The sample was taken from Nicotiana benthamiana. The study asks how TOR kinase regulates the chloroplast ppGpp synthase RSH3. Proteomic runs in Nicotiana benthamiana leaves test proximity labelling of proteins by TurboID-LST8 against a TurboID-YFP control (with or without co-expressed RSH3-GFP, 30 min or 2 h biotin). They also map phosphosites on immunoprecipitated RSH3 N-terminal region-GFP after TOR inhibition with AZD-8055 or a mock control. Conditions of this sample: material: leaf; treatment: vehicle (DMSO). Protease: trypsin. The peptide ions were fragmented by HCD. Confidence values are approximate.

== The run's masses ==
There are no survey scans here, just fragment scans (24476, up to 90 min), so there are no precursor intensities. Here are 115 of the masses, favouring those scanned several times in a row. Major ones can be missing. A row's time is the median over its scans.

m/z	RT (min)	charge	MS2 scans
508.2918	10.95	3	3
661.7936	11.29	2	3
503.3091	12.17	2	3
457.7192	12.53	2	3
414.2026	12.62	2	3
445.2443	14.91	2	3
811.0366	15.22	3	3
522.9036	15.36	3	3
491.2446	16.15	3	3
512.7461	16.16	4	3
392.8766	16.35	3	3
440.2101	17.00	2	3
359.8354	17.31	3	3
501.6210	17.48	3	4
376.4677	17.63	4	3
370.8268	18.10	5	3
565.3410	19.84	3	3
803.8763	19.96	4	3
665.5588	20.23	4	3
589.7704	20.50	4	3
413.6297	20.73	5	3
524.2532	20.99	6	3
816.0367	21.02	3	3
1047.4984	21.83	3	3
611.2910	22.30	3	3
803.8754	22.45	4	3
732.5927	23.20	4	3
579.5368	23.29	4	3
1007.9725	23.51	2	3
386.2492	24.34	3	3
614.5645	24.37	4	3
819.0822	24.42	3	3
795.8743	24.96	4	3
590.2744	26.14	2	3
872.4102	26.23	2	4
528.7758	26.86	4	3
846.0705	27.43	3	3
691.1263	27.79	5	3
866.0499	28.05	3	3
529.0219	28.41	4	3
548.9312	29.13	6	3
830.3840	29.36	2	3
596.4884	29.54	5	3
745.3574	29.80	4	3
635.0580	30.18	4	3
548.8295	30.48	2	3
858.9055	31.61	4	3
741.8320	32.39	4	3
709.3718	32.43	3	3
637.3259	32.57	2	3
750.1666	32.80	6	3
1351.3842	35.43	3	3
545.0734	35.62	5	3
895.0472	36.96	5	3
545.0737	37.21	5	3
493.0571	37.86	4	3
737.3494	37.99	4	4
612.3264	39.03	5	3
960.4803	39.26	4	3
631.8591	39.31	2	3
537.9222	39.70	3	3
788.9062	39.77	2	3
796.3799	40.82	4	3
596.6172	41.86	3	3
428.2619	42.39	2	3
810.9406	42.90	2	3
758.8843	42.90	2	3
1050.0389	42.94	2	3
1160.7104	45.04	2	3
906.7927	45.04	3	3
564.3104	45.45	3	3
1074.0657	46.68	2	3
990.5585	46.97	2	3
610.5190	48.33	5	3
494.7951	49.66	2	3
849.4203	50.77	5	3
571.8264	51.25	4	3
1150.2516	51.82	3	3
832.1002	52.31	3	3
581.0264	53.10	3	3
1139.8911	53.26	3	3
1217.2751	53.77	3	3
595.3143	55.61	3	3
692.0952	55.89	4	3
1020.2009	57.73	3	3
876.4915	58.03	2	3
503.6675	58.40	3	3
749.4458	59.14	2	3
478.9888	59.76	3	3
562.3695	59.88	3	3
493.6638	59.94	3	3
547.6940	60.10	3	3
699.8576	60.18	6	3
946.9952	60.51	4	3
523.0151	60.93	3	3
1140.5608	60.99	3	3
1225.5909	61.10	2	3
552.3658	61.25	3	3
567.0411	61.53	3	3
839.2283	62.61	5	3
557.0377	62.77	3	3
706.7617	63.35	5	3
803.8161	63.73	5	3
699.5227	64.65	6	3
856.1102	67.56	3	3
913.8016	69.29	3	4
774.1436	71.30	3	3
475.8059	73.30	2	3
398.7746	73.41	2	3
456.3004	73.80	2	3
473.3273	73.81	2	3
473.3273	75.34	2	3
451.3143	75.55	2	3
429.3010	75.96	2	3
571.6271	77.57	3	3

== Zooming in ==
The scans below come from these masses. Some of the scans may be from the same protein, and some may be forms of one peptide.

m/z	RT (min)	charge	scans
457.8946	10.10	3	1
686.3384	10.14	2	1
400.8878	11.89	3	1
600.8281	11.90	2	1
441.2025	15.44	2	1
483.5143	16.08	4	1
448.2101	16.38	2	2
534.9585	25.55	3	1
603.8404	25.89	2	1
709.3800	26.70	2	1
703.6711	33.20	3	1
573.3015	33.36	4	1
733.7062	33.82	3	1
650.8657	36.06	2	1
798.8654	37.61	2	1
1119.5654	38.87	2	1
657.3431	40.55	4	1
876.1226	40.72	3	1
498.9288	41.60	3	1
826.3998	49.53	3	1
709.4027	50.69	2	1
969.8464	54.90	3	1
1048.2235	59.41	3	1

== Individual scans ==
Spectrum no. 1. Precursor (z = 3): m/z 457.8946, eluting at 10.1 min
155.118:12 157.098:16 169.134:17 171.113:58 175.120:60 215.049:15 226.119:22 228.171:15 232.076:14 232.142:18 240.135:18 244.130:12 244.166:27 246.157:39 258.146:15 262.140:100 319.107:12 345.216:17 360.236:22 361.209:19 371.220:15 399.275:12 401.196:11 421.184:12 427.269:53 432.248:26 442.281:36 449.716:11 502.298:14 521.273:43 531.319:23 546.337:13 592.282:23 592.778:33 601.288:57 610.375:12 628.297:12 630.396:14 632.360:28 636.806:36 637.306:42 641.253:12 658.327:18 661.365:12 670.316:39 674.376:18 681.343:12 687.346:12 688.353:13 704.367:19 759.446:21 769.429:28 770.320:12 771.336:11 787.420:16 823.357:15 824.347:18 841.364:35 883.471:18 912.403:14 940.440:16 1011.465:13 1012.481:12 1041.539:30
Sequence: VAC(+57.02)GTNHTVAVDK (very strong, 99%)
Ions assigned:
171.113: b2
232.076: int AC(+57.02)
244.130: y2-H2O
262.140: y2
319.107: int C(+57.02)GT
361.209: y3
401.196: y11(3+)
421.184: b8(2+)
432.248: y4
521.273: y10(2+)
531.319: y5
592.282: y11-H2O(2+)
592.778: y11-NH3(2+)
601.288: y11(2+)
628.297: y12-NH3(2+)
632.360: y6
636.806: y12(2+)
637.306: y12(2+) isotope
769.429: y7
823.357: b8-H2O
824.347: b8-NH3
841.364: b8
883.471: y8
940.440: b9
1011.465: b10
1041.539: y10

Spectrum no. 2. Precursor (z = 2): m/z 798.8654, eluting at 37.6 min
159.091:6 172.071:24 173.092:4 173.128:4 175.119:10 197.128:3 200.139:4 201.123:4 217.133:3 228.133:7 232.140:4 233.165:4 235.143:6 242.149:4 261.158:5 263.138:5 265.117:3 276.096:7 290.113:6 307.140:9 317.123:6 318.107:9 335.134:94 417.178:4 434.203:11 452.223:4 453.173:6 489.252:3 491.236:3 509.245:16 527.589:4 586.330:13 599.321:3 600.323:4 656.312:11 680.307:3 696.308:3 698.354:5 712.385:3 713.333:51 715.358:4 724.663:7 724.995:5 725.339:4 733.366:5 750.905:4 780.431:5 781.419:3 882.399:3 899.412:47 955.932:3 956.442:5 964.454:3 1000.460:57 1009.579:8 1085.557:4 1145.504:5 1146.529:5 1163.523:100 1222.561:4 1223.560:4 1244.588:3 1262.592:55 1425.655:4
Sequence: NGYVYTWGFGGYGR (very strong, 99%)
Ions assigned:
159.091: immonium W
172.071: b2
175.119: y1
232.140: y2
235.143: int YV-CO
263.138: int YV
265.117: int YT
307.140: a3
317.123: b3-H2O
318.107: b3-NH3
335.134: b3
417.178: b4-NH3
434.203: b4
452.223: y4
509.245: y5
656.312: y6
680.307: b6-H2O
696.308: y7-NH3
713.333: y7
899.412: y8
1000.460: y9
1145.504: b10
1163.523: y10
1244.588: y11-H2O
1262.592: y11
1425.655: y12

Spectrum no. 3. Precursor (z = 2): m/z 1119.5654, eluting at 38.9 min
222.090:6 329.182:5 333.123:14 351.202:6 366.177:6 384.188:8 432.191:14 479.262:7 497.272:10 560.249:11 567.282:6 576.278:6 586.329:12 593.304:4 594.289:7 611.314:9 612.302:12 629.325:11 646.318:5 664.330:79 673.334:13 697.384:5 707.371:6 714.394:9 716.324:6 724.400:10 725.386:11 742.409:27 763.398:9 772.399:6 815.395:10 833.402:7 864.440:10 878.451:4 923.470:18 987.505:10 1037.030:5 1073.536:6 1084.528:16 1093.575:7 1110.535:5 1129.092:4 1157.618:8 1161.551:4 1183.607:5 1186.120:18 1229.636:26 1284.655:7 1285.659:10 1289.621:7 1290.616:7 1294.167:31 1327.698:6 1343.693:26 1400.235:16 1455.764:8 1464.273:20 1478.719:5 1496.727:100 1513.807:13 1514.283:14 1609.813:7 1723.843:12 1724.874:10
Sequence: AGATTLNIPDTVGYTVPSEFGK (very strong, 99%)
Ions assigned:
329.182: int TLN
351.202: y3
384.188: b5-H2O
497.272: b6-H2O
567.282: y5
611.314: b7-H2O
612.302: b7-NH3
629.325: b7
646.318: y6-H2O
664.330: y6
724.400: b8-H2O
725.386: b8-NH3
742.409: b8
763.398: y7
864.440: y8
1084.528: y10
1183.607: y11
1284.655: y12
1285.659: y12 isotope
1478.719: y14-H2O
1496.727: y14
1609.813: y15
1723.843: y16

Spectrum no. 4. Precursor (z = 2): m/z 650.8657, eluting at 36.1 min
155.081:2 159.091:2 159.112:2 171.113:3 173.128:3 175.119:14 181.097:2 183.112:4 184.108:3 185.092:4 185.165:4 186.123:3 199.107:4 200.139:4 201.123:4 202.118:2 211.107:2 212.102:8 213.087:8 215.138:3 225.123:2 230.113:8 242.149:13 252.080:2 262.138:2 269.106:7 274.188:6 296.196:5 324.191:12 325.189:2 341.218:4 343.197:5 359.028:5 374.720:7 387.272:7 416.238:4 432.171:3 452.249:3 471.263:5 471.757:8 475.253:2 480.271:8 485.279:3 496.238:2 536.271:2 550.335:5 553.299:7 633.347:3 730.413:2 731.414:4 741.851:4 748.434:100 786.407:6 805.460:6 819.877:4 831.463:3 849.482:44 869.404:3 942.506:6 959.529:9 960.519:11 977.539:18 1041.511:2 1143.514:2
Sequence: (-17.03)-QVIQTPTYIVR (very strong, 99%)
Ions assigned:
171.113: int TP-CO
175.119: y1
181.097: int TP-H2O
183.112: a2
199.107: int TP
202.118: int QT-CO
211.107: b2
212.102: int QT-H2O
230.113: int QT
242.149: int IQ
274.188: y2
296.196: a3
324.191: b3
325.189: int IQT-H2O
341.218: int VIQ
343.197: int IQT
374.720: y6(2+)
387.272: y3
416.238: y7-H2O(2+)
452.249: b4
475.253: int PTYI
480.271: y8-H2O(2+)
536.271: b5-NH3
550.335: y4
553.299: b5
731.414: y6-NH3
748.434: y6
831.463: y7-H2O
849.482: y7
959.529: y8-H2O
960.519: y8-NH3
977.539: y8

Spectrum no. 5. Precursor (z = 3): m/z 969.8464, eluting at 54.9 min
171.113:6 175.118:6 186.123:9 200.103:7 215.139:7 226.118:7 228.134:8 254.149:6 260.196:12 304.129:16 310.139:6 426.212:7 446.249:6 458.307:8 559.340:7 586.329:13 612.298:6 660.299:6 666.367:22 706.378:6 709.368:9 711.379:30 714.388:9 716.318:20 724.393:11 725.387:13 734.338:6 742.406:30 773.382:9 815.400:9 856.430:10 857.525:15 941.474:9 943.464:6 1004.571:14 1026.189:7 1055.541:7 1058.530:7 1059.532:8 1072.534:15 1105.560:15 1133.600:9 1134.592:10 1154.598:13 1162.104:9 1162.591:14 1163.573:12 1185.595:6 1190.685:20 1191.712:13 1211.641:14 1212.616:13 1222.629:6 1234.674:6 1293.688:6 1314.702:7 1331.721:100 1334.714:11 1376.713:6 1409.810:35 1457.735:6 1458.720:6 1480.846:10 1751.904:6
Sequence: AGATTLNIPDTVGYTVPTEFGQLIADIK with an M+2 precursor (strong, 90%)
Ions assigned:
200.103: b3
215.139: int TL
228.134: int LN
260.196: y2
559.340: y5
612.298: b7-NH3
660.299: int PTEFGQ
666.367: y12(2+)
724.393: b8-H2O
725.387: b8-NH3
742.406: b8
857.525: y8
1004.571: y9
1055.541: b11
1133.600: y10
1154.598: b12
1211.641: b13
1234.674: y11
1314.702: y12-NH3
1331.721: y12
1457.735: b15-H2O
1458.720: b15-NH3
1751.904: y16

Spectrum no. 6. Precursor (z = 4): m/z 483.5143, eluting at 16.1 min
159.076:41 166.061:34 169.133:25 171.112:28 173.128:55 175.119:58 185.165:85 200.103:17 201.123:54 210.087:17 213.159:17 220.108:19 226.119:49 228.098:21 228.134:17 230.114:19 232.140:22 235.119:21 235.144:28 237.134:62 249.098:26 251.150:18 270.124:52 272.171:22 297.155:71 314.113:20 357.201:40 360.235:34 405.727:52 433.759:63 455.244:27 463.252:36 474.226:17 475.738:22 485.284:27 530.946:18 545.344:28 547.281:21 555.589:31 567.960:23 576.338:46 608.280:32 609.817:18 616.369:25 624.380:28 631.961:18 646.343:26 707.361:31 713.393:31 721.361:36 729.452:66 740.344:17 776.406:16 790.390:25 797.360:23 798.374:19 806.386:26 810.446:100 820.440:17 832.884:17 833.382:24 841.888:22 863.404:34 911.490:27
Sequence: LVQHENVTVTPHLGASTK (very strong, 99%)
Ions assigned:
185.165: a2
213.159: b2
357.201: y7(2+)
405.727: y8(2+)
455.244: y17(4+)
463.252: y5
530.946: y15(3+)
576.338: y6
609.817: b11(2+)
713.393: y7
721.361: b6
810.446: y8
820.440: b7
911.490: y9

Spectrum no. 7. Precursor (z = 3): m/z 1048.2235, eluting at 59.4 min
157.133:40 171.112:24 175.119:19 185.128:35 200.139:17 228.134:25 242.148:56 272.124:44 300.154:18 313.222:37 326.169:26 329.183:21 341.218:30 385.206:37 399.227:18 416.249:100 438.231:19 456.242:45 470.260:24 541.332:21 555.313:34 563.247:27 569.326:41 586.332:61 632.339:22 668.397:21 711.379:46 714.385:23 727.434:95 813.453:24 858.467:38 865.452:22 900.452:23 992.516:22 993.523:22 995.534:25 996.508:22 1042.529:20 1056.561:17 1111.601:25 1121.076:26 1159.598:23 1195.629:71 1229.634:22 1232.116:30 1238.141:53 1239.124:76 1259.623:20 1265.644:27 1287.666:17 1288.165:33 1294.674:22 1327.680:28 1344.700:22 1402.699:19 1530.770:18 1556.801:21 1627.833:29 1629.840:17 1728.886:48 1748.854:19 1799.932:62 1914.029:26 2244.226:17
Sequence: AIGVDLVSFEQAIATADFVSLHMPLTPATK (very strong, 99%)
Ions assigned:
157.133: a2
171.112: int IG
185.128: b2
242.148: b3
272.124: int GVD
313.222: a4
341.218: b4
385.206: int IGVD
399.227: y4-NH3
416.249: y4
438.231: b5-H2O
456.242: b5
541.332: a6
569.326: b6
668.397: b7
727.434: y7
858.467: y8
900.452: y17(2+)
992.516: y19(2+)
995.534: y9
1042.529: prec-NH3(3+)
1056.561: y20(2+)
1121.076: y21(2+)
1159.598: b11
1195.629: y11
1229.634: y23-NH3(2+)
1238.141: y23(2+)
1287.666: y24(2+)
1288.165: y24(2+) isotope
1556.801: y14
1627.833: y15
1728.886: y16
1799.932: y17

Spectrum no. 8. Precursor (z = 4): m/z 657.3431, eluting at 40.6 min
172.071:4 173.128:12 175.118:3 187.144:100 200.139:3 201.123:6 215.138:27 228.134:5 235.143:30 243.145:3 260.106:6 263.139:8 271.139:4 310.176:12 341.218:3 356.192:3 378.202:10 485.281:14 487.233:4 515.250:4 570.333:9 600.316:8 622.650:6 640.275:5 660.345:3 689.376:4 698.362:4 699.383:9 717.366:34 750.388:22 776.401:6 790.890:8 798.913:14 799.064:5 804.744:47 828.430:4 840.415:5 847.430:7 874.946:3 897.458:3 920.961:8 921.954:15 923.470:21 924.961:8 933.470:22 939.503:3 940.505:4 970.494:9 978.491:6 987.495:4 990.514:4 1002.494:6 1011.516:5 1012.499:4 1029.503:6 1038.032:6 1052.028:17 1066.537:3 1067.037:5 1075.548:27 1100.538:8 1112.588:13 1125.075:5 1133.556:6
Sequence: TIYVGNLPGDIREREVEDLFYK (weak, 45%) or TLYVGNLPGDIREREVEDLFYK (weak, 45%)
Ions assigned under the best match:
172.071: int GN
187.144: a2
200.139: int NL-CO
215.138: b2
228.134: int NL
235.143: int YV-CO
263.139: int YV
271.139: int VGN
310.176: y2
378.202: b3
570.333: y4
622.650: y15(3+)
660.345: y16(3+)
698.362: y17(3+)
717.366: y18(3+)
750.388: y19(3+)
804.744: y20(3+)
847.430: y13-H2O(2+)
924.961: y15-NH3(2+)
933.470: y15(2+)
1012.499: b10-H2O
1038.032: y17-H2O(2+)
1066.537: y18-H2O(2+)
1067.037: y18-NH3(2+)
1075.548: y18(2+)
1125.075: y19(2+)

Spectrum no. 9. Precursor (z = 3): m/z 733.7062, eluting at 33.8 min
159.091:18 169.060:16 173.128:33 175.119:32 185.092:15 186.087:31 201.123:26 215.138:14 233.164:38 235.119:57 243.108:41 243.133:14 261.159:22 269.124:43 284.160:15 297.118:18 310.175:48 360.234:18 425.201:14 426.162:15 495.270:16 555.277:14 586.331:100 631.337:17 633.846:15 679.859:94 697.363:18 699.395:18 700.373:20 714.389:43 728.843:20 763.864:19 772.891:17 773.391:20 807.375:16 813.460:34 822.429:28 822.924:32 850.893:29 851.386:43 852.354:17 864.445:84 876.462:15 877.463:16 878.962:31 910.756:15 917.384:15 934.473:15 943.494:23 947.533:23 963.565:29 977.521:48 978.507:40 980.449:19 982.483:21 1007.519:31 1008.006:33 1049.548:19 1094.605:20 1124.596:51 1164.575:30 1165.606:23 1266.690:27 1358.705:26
Sequence: ANGAELVADPHFLPATAVDYK (very strong, 99%)
Ions assigned:
169.060: b2-NH3
186.087: b2
243.108: b3
297.118: b4-NH3
310.175: y2
425.201: y3
426.162: b5-NH3
495.270: int PHFL
555.277: int PATAVD
631.337: y11(2+)
679.859: y12(2+)
772.891: y14(2+)
773.391: y14(2+) isotope
822.429: y15(2+)
822.924: y15(2+) isotope
864.445: y8
878.962: y16(2+)
934.473: y17-H2O(2+)
943.494: y17(2+)
977.521: y9
1007.519: y19(2+)
1124.596: y10
1358.705: y12

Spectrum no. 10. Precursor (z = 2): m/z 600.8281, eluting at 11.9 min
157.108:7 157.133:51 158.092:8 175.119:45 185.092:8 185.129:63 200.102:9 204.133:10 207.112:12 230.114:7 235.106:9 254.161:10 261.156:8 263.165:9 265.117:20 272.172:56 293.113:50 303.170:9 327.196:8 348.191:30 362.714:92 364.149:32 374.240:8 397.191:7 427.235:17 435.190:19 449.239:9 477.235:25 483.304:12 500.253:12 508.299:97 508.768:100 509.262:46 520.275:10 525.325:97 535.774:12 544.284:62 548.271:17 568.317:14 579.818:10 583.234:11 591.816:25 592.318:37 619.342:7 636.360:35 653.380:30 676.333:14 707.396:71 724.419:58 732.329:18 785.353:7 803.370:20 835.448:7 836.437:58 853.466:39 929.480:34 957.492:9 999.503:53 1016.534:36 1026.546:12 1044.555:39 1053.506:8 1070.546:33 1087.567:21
Sequence: LAYEAQPRPR (very strong, 99%)
Ions assigned:
157.108: y1-H2O
157.133: a2
158.092: y1-NH3
175.119: y1
185.129: b2
200.102: int AQ
207.112: int AY-CO
235.106: int AY
254.161: y2-H2O
265.117: int YE-CO
272.172: y2
293.113: int YE
327.196: y5(2+)
348.191: b3
362.714: y6(2+)
364.149: int AYE
427.235: y7(2+)
435.190: int AYEA
449.239: a4
477.235: b4
500.253: y8-NH3(2+)
508.299: y4-NH3
508.768: y8(2+)
520.275: a5
525.325: y4
535.774: y9-NH3(2+)
544.284: y9(2+)
548.271: b5
591.816: prec-H2O(2+)
592.318: prec-NH3(2+)
636.360: y5-NH3
653.380: y5
676.333: b6
707.396: y6-NH3
724.419: y6
835.448: y7-H2O
836.437: y7-NH3
853.466: y7
929.480: b8
999.503: y8-NH3
1016.534: y8
1026.546: b9
1070.546: y9-NH3
1087.567: y9

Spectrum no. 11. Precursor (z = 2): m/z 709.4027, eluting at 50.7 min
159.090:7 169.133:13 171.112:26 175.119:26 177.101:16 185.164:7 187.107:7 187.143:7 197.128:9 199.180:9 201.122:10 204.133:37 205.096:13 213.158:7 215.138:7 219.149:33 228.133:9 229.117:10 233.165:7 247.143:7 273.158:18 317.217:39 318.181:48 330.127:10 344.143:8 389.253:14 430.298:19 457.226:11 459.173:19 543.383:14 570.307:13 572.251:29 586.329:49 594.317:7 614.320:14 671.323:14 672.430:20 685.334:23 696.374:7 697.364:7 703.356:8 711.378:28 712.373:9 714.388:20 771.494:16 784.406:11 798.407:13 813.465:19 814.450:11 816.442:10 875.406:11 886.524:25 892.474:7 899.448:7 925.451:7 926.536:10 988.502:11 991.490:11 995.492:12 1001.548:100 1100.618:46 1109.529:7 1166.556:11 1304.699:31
Sequence: IGFVDDVELILGK (very strong, 99%)
Ions assigned:
171.112: b2
177.101: int GF-CO
187.107: y2-NH3
201.122: int VE-CO
204.133: y2
205.096: int GF
219.149: int FV-CO
229.117: int VE
247.143: int FV
317.217: y3
318.181: b3
330.127: int VDD
344.143: int DVE
430.298: y4
457.226: int DVEL
459.173: int DDVE
543.383: y5
672.430: y6
771.494: y7
875.406: b8
886.524: y8
988.502: b9
1001.548: y9
1100.618: y10
1304.699: y12

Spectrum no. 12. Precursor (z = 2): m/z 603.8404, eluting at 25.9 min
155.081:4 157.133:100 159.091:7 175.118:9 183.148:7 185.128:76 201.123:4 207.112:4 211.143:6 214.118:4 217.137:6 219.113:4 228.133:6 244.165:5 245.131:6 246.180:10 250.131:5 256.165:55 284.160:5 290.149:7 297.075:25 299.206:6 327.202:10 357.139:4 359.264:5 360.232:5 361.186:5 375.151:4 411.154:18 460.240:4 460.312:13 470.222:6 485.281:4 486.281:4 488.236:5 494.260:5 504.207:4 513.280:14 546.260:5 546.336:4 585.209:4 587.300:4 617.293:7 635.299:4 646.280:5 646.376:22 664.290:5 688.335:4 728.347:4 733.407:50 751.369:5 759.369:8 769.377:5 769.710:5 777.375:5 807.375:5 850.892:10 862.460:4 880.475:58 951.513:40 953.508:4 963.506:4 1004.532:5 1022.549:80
Sequence: AIAAFSGETIVK (very strong, 99%)
Ions assigned:
157.133: a2
185.128: b2
219.113: int AF
246.180: y2
256.165: b3
290.149: int AAF
299.206: a4
327.202: b4
359.264: y3
375.151: int SGET
460.312: y4
646.376: y6
733.407: y7
862.460: y8-H2O
880.475: y8
951.513: y9
1004.532: y10-H2O
1022.549: y10

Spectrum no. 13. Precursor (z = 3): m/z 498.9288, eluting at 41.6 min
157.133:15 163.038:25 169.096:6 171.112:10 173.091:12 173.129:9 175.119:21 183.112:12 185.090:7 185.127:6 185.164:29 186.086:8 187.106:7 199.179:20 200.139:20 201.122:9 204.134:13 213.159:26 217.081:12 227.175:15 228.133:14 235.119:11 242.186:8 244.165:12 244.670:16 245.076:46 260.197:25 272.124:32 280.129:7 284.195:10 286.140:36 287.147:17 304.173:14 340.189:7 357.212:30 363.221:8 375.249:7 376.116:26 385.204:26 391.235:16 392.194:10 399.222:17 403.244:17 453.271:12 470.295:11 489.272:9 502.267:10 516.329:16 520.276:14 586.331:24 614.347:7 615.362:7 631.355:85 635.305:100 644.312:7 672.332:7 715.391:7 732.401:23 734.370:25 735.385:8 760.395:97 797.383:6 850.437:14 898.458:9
Sequence: FRVLDEVDEMLK with an M+1 precursor (very strong, 99%)
Ions assigned:
242.186: y2-H2O
260.197: y2
287.147: b2-NH3
304.173: b2
375.249: a3
376.116: int DEM
391.235: y3
403.244: b3
502.267: y4-H2O
516.329: b4
520.276: y4
631.355: b5
635.305: y5
732.401: a6
734.370: y6
760.395: b6

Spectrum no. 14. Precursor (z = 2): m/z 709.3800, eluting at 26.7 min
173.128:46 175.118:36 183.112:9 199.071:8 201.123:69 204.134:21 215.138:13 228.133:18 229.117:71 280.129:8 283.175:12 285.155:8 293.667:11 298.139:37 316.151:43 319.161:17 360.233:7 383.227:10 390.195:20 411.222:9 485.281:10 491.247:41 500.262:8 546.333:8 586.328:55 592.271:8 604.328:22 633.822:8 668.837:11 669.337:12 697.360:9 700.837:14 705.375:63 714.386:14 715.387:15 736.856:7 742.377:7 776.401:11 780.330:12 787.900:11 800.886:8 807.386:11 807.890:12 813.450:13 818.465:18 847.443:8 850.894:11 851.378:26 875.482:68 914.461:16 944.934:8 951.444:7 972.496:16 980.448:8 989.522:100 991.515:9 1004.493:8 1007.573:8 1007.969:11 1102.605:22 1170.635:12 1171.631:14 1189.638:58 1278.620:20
Sequence: VESINGLTLTADGK (very strong, 99%)
Ions assigned:
201.123: a2
204.134: y2
215.138: int LT
228.133: int IN
229.117: b2
285.155: int ING
298.139: b3-H2O
316.151: b3
319.161: y3
390.195: y4
411.222: b4-H2O
491.247: y5
604.328: y6
705.375: y7
818.465: y8
875.482: y9
972.496: y10-NH3
989.522: y10
1102.605: y11
1171.631: y12-H2O
1189.638: y12

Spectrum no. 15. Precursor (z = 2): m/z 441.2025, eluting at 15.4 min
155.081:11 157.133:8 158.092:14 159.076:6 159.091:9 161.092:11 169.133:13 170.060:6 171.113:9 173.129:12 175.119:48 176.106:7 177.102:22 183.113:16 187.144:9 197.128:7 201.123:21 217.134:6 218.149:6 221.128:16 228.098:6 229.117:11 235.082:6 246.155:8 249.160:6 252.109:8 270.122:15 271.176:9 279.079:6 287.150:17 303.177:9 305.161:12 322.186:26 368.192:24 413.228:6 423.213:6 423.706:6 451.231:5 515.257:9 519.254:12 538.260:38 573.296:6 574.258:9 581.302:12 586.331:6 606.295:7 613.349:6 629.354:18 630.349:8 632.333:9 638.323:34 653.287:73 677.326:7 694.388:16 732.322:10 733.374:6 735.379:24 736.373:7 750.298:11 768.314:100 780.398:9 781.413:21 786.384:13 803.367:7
Sequence: LDDSEFR (very strong, 99%)
Ions assigned:
158.092: y1-NH3
175.119: y1
201.123: a2
229.117: b2
305.161: y2-NH3
322.186: y2
451.231: y3
538.260: y4
653.287: y5
750.298: y6-H2O
768.314: y6

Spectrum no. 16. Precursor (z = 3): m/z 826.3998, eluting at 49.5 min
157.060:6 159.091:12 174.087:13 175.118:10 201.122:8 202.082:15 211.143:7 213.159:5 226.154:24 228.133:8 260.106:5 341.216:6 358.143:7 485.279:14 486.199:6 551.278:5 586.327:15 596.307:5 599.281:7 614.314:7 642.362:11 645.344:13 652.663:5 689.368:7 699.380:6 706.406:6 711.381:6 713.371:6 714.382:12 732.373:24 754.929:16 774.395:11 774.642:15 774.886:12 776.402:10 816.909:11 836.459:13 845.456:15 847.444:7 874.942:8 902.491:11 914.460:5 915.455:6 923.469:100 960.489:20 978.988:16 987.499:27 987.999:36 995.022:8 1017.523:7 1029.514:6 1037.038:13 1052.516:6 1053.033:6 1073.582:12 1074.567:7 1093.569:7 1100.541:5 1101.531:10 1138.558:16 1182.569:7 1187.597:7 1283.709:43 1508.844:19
Sequence: NSGDDWMYPKPLLDLSGWNLR (very strong, 99%)
Ions assigned:
159.091: immonium W
174.087: a2
175.118: y1
202.082: b2
642.362: y11(2+)
645.344: y5
706.406: y12(2+)
732.373: y6
754.929: y13(2+)
836.459: y14(2+)
845.456: y7
960.489: y8
995.022: y16(2+)
1073.582: y9
1101.531: y18-NH3(2+)
1138.558: y19(2+)
1283.709: y11
1508.844: y13

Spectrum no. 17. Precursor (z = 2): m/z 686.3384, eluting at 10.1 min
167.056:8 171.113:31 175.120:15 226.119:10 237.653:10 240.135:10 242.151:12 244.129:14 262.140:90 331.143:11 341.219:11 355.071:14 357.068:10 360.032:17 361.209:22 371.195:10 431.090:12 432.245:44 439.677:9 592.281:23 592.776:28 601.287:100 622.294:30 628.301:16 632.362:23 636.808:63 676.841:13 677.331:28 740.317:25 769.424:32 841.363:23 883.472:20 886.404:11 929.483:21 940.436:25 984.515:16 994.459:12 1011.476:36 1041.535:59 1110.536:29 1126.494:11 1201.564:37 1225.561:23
Same neutral mass as scan 1, at another charge and at about the same time. Shared peaks include scan 1's y3, y4, y6, y7, y8, y10, y11(2+) and y12(2+).
Sequence: VAC(+57.02)GTNHTVAVDK (very strong, 99%)
Ions assigned:
171.113: b2
244.129: y2-H2O
262.140: y2
331.143: b3
361.209: y3
432.245: y4
592.281: y11-H2O(2+)
592.776: y11-NH3(2+)
601.287: y11(2+)
628.301: y12-NH3(2+)
632.362: y6
636.808: y12(2+)
677.331: prec-H2O(2+)
740.317: b7
769.424: y7
841.363: b8
883.472: y8
940.436: b9
984.515: y9
1011.476: b10
1041.535: y10
1110.536: b11
1201.564: y11
1225.561: b12

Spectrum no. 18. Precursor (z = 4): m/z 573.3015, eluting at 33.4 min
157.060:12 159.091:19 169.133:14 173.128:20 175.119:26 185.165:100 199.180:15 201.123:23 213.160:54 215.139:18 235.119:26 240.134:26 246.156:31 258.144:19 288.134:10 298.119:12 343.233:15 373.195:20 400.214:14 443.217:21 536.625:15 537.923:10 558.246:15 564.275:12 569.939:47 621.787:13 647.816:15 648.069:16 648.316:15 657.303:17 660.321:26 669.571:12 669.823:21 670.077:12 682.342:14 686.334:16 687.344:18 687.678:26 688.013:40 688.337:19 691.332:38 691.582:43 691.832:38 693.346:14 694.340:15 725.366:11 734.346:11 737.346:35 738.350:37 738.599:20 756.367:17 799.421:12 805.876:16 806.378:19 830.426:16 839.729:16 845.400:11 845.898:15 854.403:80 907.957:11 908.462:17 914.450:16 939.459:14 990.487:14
Sequence: VLVTGLPHSASWQDLKDHMR (very strong, 99%)
Ions assigned:
159.091: immonium W
175.119: y1
185.165: a2
213.160: b2
240.134: int VTG-H2O
258.144: int VTG
400.214: y6(2+)
443.217: y3
558.246: y4
569.939: y14(3+)
660.321: y17(3+)
686.334: y5
693.346: y18(3+)
737.346: y12(2+)
799.421: y6
805.876: y13(2+)
806.378: y13(2+) isotope
845.400: y14-H2O(2+)
845.898: y14-NH3(2+)
854.403: y14(2+)
914.450: y7
939.459: y16(2+)

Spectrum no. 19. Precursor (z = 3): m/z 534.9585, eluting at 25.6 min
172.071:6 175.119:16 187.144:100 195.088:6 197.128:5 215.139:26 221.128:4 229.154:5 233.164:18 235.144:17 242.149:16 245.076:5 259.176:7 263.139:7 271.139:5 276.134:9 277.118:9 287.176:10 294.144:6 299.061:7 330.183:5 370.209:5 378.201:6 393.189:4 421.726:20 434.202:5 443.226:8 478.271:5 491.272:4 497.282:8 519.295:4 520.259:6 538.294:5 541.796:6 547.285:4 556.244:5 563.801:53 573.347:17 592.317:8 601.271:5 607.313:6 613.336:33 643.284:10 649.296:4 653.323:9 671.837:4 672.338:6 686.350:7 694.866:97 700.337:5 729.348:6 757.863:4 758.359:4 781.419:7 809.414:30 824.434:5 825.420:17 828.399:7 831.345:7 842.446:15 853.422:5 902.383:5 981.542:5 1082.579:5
Sequence: TIYVGNLPGDIRER (weak, 50%) or TLYVGNLPGDIRER (weak, 50%)
Ions assigned under the best match:
172.071: int GN
175.119: y1
187.144: a2
197.128: b2-H2O
215.139: b2
235.144: int YV-CO
263.139: int YV
271.139: int VGN
287.176: y4(2+)
378.201: b3
421.726: y7(2+)
434.202: int YVGN
478.271: y8(2+)
563.801: y10(2+)
573.347: y4
613.336: y11(2+)
686.350: y12-NH3(2+)
694.866: y12(2+)
824.434: y7-H2O
825.420: y7-NH3
842.446: y7

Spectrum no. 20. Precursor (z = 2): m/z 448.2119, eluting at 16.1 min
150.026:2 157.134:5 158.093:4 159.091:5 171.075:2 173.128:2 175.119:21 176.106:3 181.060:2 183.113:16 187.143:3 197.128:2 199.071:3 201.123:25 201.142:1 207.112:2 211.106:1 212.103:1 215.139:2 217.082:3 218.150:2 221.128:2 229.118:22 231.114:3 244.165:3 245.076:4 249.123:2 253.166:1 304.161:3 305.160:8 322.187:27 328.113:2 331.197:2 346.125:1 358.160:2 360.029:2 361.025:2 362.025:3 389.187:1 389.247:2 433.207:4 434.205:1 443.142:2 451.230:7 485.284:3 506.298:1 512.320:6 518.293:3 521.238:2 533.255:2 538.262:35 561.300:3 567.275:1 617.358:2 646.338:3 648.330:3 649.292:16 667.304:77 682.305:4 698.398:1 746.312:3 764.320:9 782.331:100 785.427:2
Sequence: LDESEFR (very strong, 99%)
Ions assigned:
158.093: y1-NH3
175.119: y1
199.071: int ES-H2O
201.123: a2
211.106: b2-H2O
217.082: int ES
229.118: b2
245.076: int DE
305.160: y2-NH3
322.187: y2
328.113: int ESE-H2O
346.125: int ESE
358.160: b3
434.205: y3-NH3
451.230: y3
521.238: y4-NH3
538.262: y4
649.292: y5-H2O
667.304: y5
764.320: y6-H2O
782.331: y6

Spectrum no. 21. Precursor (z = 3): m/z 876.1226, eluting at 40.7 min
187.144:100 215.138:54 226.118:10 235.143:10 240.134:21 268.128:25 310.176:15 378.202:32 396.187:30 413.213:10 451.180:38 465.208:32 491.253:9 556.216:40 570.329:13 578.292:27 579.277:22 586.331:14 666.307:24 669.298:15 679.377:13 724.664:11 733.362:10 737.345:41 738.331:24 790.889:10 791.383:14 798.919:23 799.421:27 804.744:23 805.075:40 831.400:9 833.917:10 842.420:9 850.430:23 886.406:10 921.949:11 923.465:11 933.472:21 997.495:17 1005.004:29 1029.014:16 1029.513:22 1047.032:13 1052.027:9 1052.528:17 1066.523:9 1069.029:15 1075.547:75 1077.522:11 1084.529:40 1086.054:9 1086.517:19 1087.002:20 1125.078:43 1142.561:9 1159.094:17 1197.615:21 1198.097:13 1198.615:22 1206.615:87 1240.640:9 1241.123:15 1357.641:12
Sequence: TIYVGNLPGDIREREVEDLFYK (weak, 45%) or TLYVGNLPGDIREREVEDLFYK (weak, 45%)
Ions assigned under the best match:
187.144: a2
215.138: b2
310.176: y2
378.202: b3
570.329: y4
798.919: y12(2+)
799.421: y12(2+) isotope
804.744: y20(3+)
805.075: y20(3+) isotope
933.472: y15(2+)
1029.014: b18(2+)
1029.513: b18(2+) isotope
1047.032: y17(2+)
1075.547: y18(2+)
1125.078: y19(2+)
1159.094: b20(2+)
1197.615: y20-H2O(2+)
1198.097: y20-NH3(2+)
1198.615: y9
1206.615: y20(2+)
1240.640: b21(2+)

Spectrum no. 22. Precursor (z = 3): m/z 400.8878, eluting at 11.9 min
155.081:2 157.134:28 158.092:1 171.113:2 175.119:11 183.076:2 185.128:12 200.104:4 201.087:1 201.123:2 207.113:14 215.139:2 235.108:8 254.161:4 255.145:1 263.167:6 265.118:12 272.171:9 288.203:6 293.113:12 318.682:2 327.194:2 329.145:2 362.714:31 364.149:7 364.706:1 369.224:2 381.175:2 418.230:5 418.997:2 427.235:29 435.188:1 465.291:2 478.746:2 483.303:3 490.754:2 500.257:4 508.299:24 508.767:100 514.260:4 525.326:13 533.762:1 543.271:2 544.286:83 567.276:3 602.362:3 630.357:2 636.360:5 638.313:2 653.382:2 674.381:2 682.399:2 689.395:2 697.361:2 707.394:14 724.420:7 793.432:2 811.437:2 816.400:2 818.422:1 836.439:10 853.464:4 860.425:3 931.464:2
Same neutral mass as scan 10, in a different charge state and at about the same time. Recurring here: that scan's y5, y5(2+), y6, y6(2+), y7, y7(2+), y8(2+) and y9(2+).
Sequence: LAYEAQPRPR (very strong, 99%)
Ions assigned:
157.134: a2
158.092: y1-NH3
175.119: y1
183.076: int EA-H2O
185.128: b2
200.104: int AQ
201.087: int EA
207.113: int AY-CO
235.108: int AY
254.161: y2-H2O
255.145: y2-NH3
263.167: y4(2+)
265.118: int YE-CO
272.171: y2
293.113: int YE
318.682: y5-NH3(2+)
327.194: y5(2+)
329.145: int EAQ
362.714: y6(2+)
364.149: int AYE
418.230: y7-H2O(2+)
427.235: y7(2+)
435.188: int AYEA
500.257: y8-NH3(2+)
508.299: y4-NH3
508.767: y8(2+)
525.326: y4
544.286: y9(2+)
636.360: y5-NH3
653.382: y5
707.394: y6-NH3
724.420: y6
836.439: y7-NH3
853.464: y7

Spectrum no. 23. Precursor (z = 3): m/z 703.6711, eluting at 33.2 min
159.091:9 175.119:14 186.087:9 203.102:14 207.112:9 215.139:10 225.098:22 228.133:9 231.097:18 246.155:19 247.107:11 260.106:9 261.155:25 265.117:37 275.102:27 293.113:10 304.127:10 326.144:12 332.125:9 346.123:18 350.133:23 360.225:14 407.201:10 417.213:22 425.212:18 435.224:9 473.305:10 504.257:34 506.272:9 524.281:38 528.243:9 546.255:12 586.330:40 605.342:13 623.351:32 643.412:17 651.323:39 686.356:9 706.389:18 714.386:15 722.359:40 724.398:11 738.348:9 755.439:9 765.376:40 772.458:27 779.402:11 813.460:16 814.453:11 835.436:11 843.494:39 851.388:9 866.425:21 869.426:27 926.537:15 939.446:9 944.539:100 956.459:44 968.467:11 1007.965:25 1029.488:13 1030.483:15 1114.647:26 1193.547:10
Sequence: SHTVVVTEDGQSFAFGWNK (very strong, 99%)
Ions assigned:
159.091: immonium W
225.098: b2
261.155: y2
326.144: b3
346.123: int TED
407.201: b4-H2O
425.212: b4
504.257: y4
506.272: b5-H2O
524.281: b5
605.342: b6-H2O
623.351: b6
651.323: y5
706.389: b7-H2O
722.359: y6
724.398: b7
835.436: b8-H2O
869.426: y7
956.459: y8
968.467: b9

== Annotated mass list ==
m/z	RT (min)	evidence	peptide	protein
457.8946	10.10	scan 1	VAC(+57.02)GTNHTVAVDK	Protein RCC2 homolog (A0A1U7YIU9)
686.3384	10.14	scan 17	VAC(+57.02)GTNHTVAVDK	Protein RCC2 homolog (A0A1U7YIU9)
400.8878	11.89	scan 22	LAYEAQPRPR	Protein RCC2 homolog (A0A1U7YIU9)
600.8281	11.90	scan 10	LAYEAQPRPR	Protein RCC2 homolog (A0A1U7YIU9)
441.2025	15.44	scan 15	LDDSEFR	a variant or close relative of Serine/arginine-rich-splicing factor SR34-like isoform X1 (A0A1U7Y5Q7)
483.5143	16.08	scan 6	LVQHENVTVTPHLGASTK	D-3-phosphoglycerate dehydrogenase (A0A1U7WD84)
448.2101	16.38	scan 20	LDESEFR	Serine/arginine-rich-splicing factor SR34-like isoform X1 (A0A1U7Y5Q7)
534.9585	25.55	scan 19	TIYVGNLPGDIRER (I or L uncertain)	Serine/arginine-rich-splicing factor SR34-like isoform X1 (A0A1U7Y5Q7)
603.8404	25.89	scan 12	AIAAFSGETIVK	Protein RCC2 homolog (A0A1U7YIU9)
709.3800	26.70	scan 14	VESINGLTLTADGK	RNA helicase (A0A1U7VHP2)
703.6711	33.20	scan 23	SHTVVVTEDGQSFAFGWNK	Protein RCC2 homolog (A0A1U7YIU9)
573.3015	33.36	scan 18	VLVTGLPHSASWQDLKDHMR	Serine/arginine-rich-splicing factor SR34-like isoform X1 (A0A1U7Y5Q7)
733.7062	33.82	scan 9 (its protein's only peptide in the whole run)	ANGAELVADPHFLPATAVDYK	Subtilisin-like protease SBT5.3 (A0A1U7YW89) (rests on one peptide)
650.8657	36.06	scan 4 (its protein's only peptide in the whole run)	(-17.03)-QVIQTPTYIVR	Protein ASPARTIC PROTEASE IN GUARD CELL 2 (A0A1U7WVA9) (rests on one peptide)
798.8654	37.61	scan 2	NGYVYTWGFGGYGR	Protein RCC2 homolog (A0A1U7YIU9)
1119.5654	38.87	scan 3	AGATTLNIPDTVGYTVPSEFGK	2-isopropylmalate synthase (A0A1U7WFY8)
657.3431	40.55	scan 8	TIYVGNLPGDIREREVEDLFYK (I or L uncertain)	Serine/arginine-rich-splicing factor SR34-like isoform X1 (A0A1U7Y5Q7)
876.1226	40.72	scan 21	TIYVGNLPGDIREREVEDLFYK (I or L uncertain)	Serine/arginine-rich-splicing factor SR34-like isoform X1 (A0A1U7Y5Q7)
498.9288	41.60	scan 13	FRVLDEVDEMLK with an M+1 precursor	RNA helicase (A0A1U7VHP2)
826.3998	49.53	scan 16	NSGDDWMYPKPLLDLSGWNLR	Protein RCC2 homolog (A0A1U7YIU9)
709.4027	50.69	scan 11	IGFVDDVELILGK	RNA helicase (A0A1U7VHP2)
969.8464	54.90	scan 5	AGATTLNIPDTVGYTVPTEFGQLIADIK with an M+2 precursor	a variant or close relative of 2-isopropylmalate synthase (A0A1U7WFY8)
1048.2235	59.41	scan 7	AIGVDLVSFEQAIATADFVSLHMPLTPATK	D-3-phosphoglycerate dehydrogenase (A0A1U7WD84)

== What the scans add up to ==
- Scans 1, 2, 10, 12, 16, 17, 22 and 23: 6 peptides of Protein RCC2 homolog (LOC104244930, A0A1U7YIU9, Nicotiana sylvestris). These scans cover residues 117-135, 209-257 and 311-331 of its 532 residues.
- Scans 3 and 5: 2 peptides of 2-isopropylmalate synthase (LOC104225991, A0A1U7WFY8, Nicotiana sylvestris) or of its close relatives.
- Scans 6 and 7: 2 peptides of D-3-phosphoglycerate dehydrogenase (LOC104227399, A0A1U7WD84, Nicotiana sylvestris). These scans cover residues 272-301 and 360-377 of its 635 residues.
- Scans 8, 15, 18, 19, 20 and 21: 5 peptides of Serine/arginine-rich-splicing factor SR34-like isoform X1 (LOC104245536, A0A1U7Y5Q7, Nicotiana sylvestris) or of its close relatives.
- Scans 11, 13 and 14: 3 peptides of RNA helicase (LOC104218735, A0A1U7VHP2, Nicotiana sylvestris). These scans cover residues 275-299 and 600-613 of its 692 residues.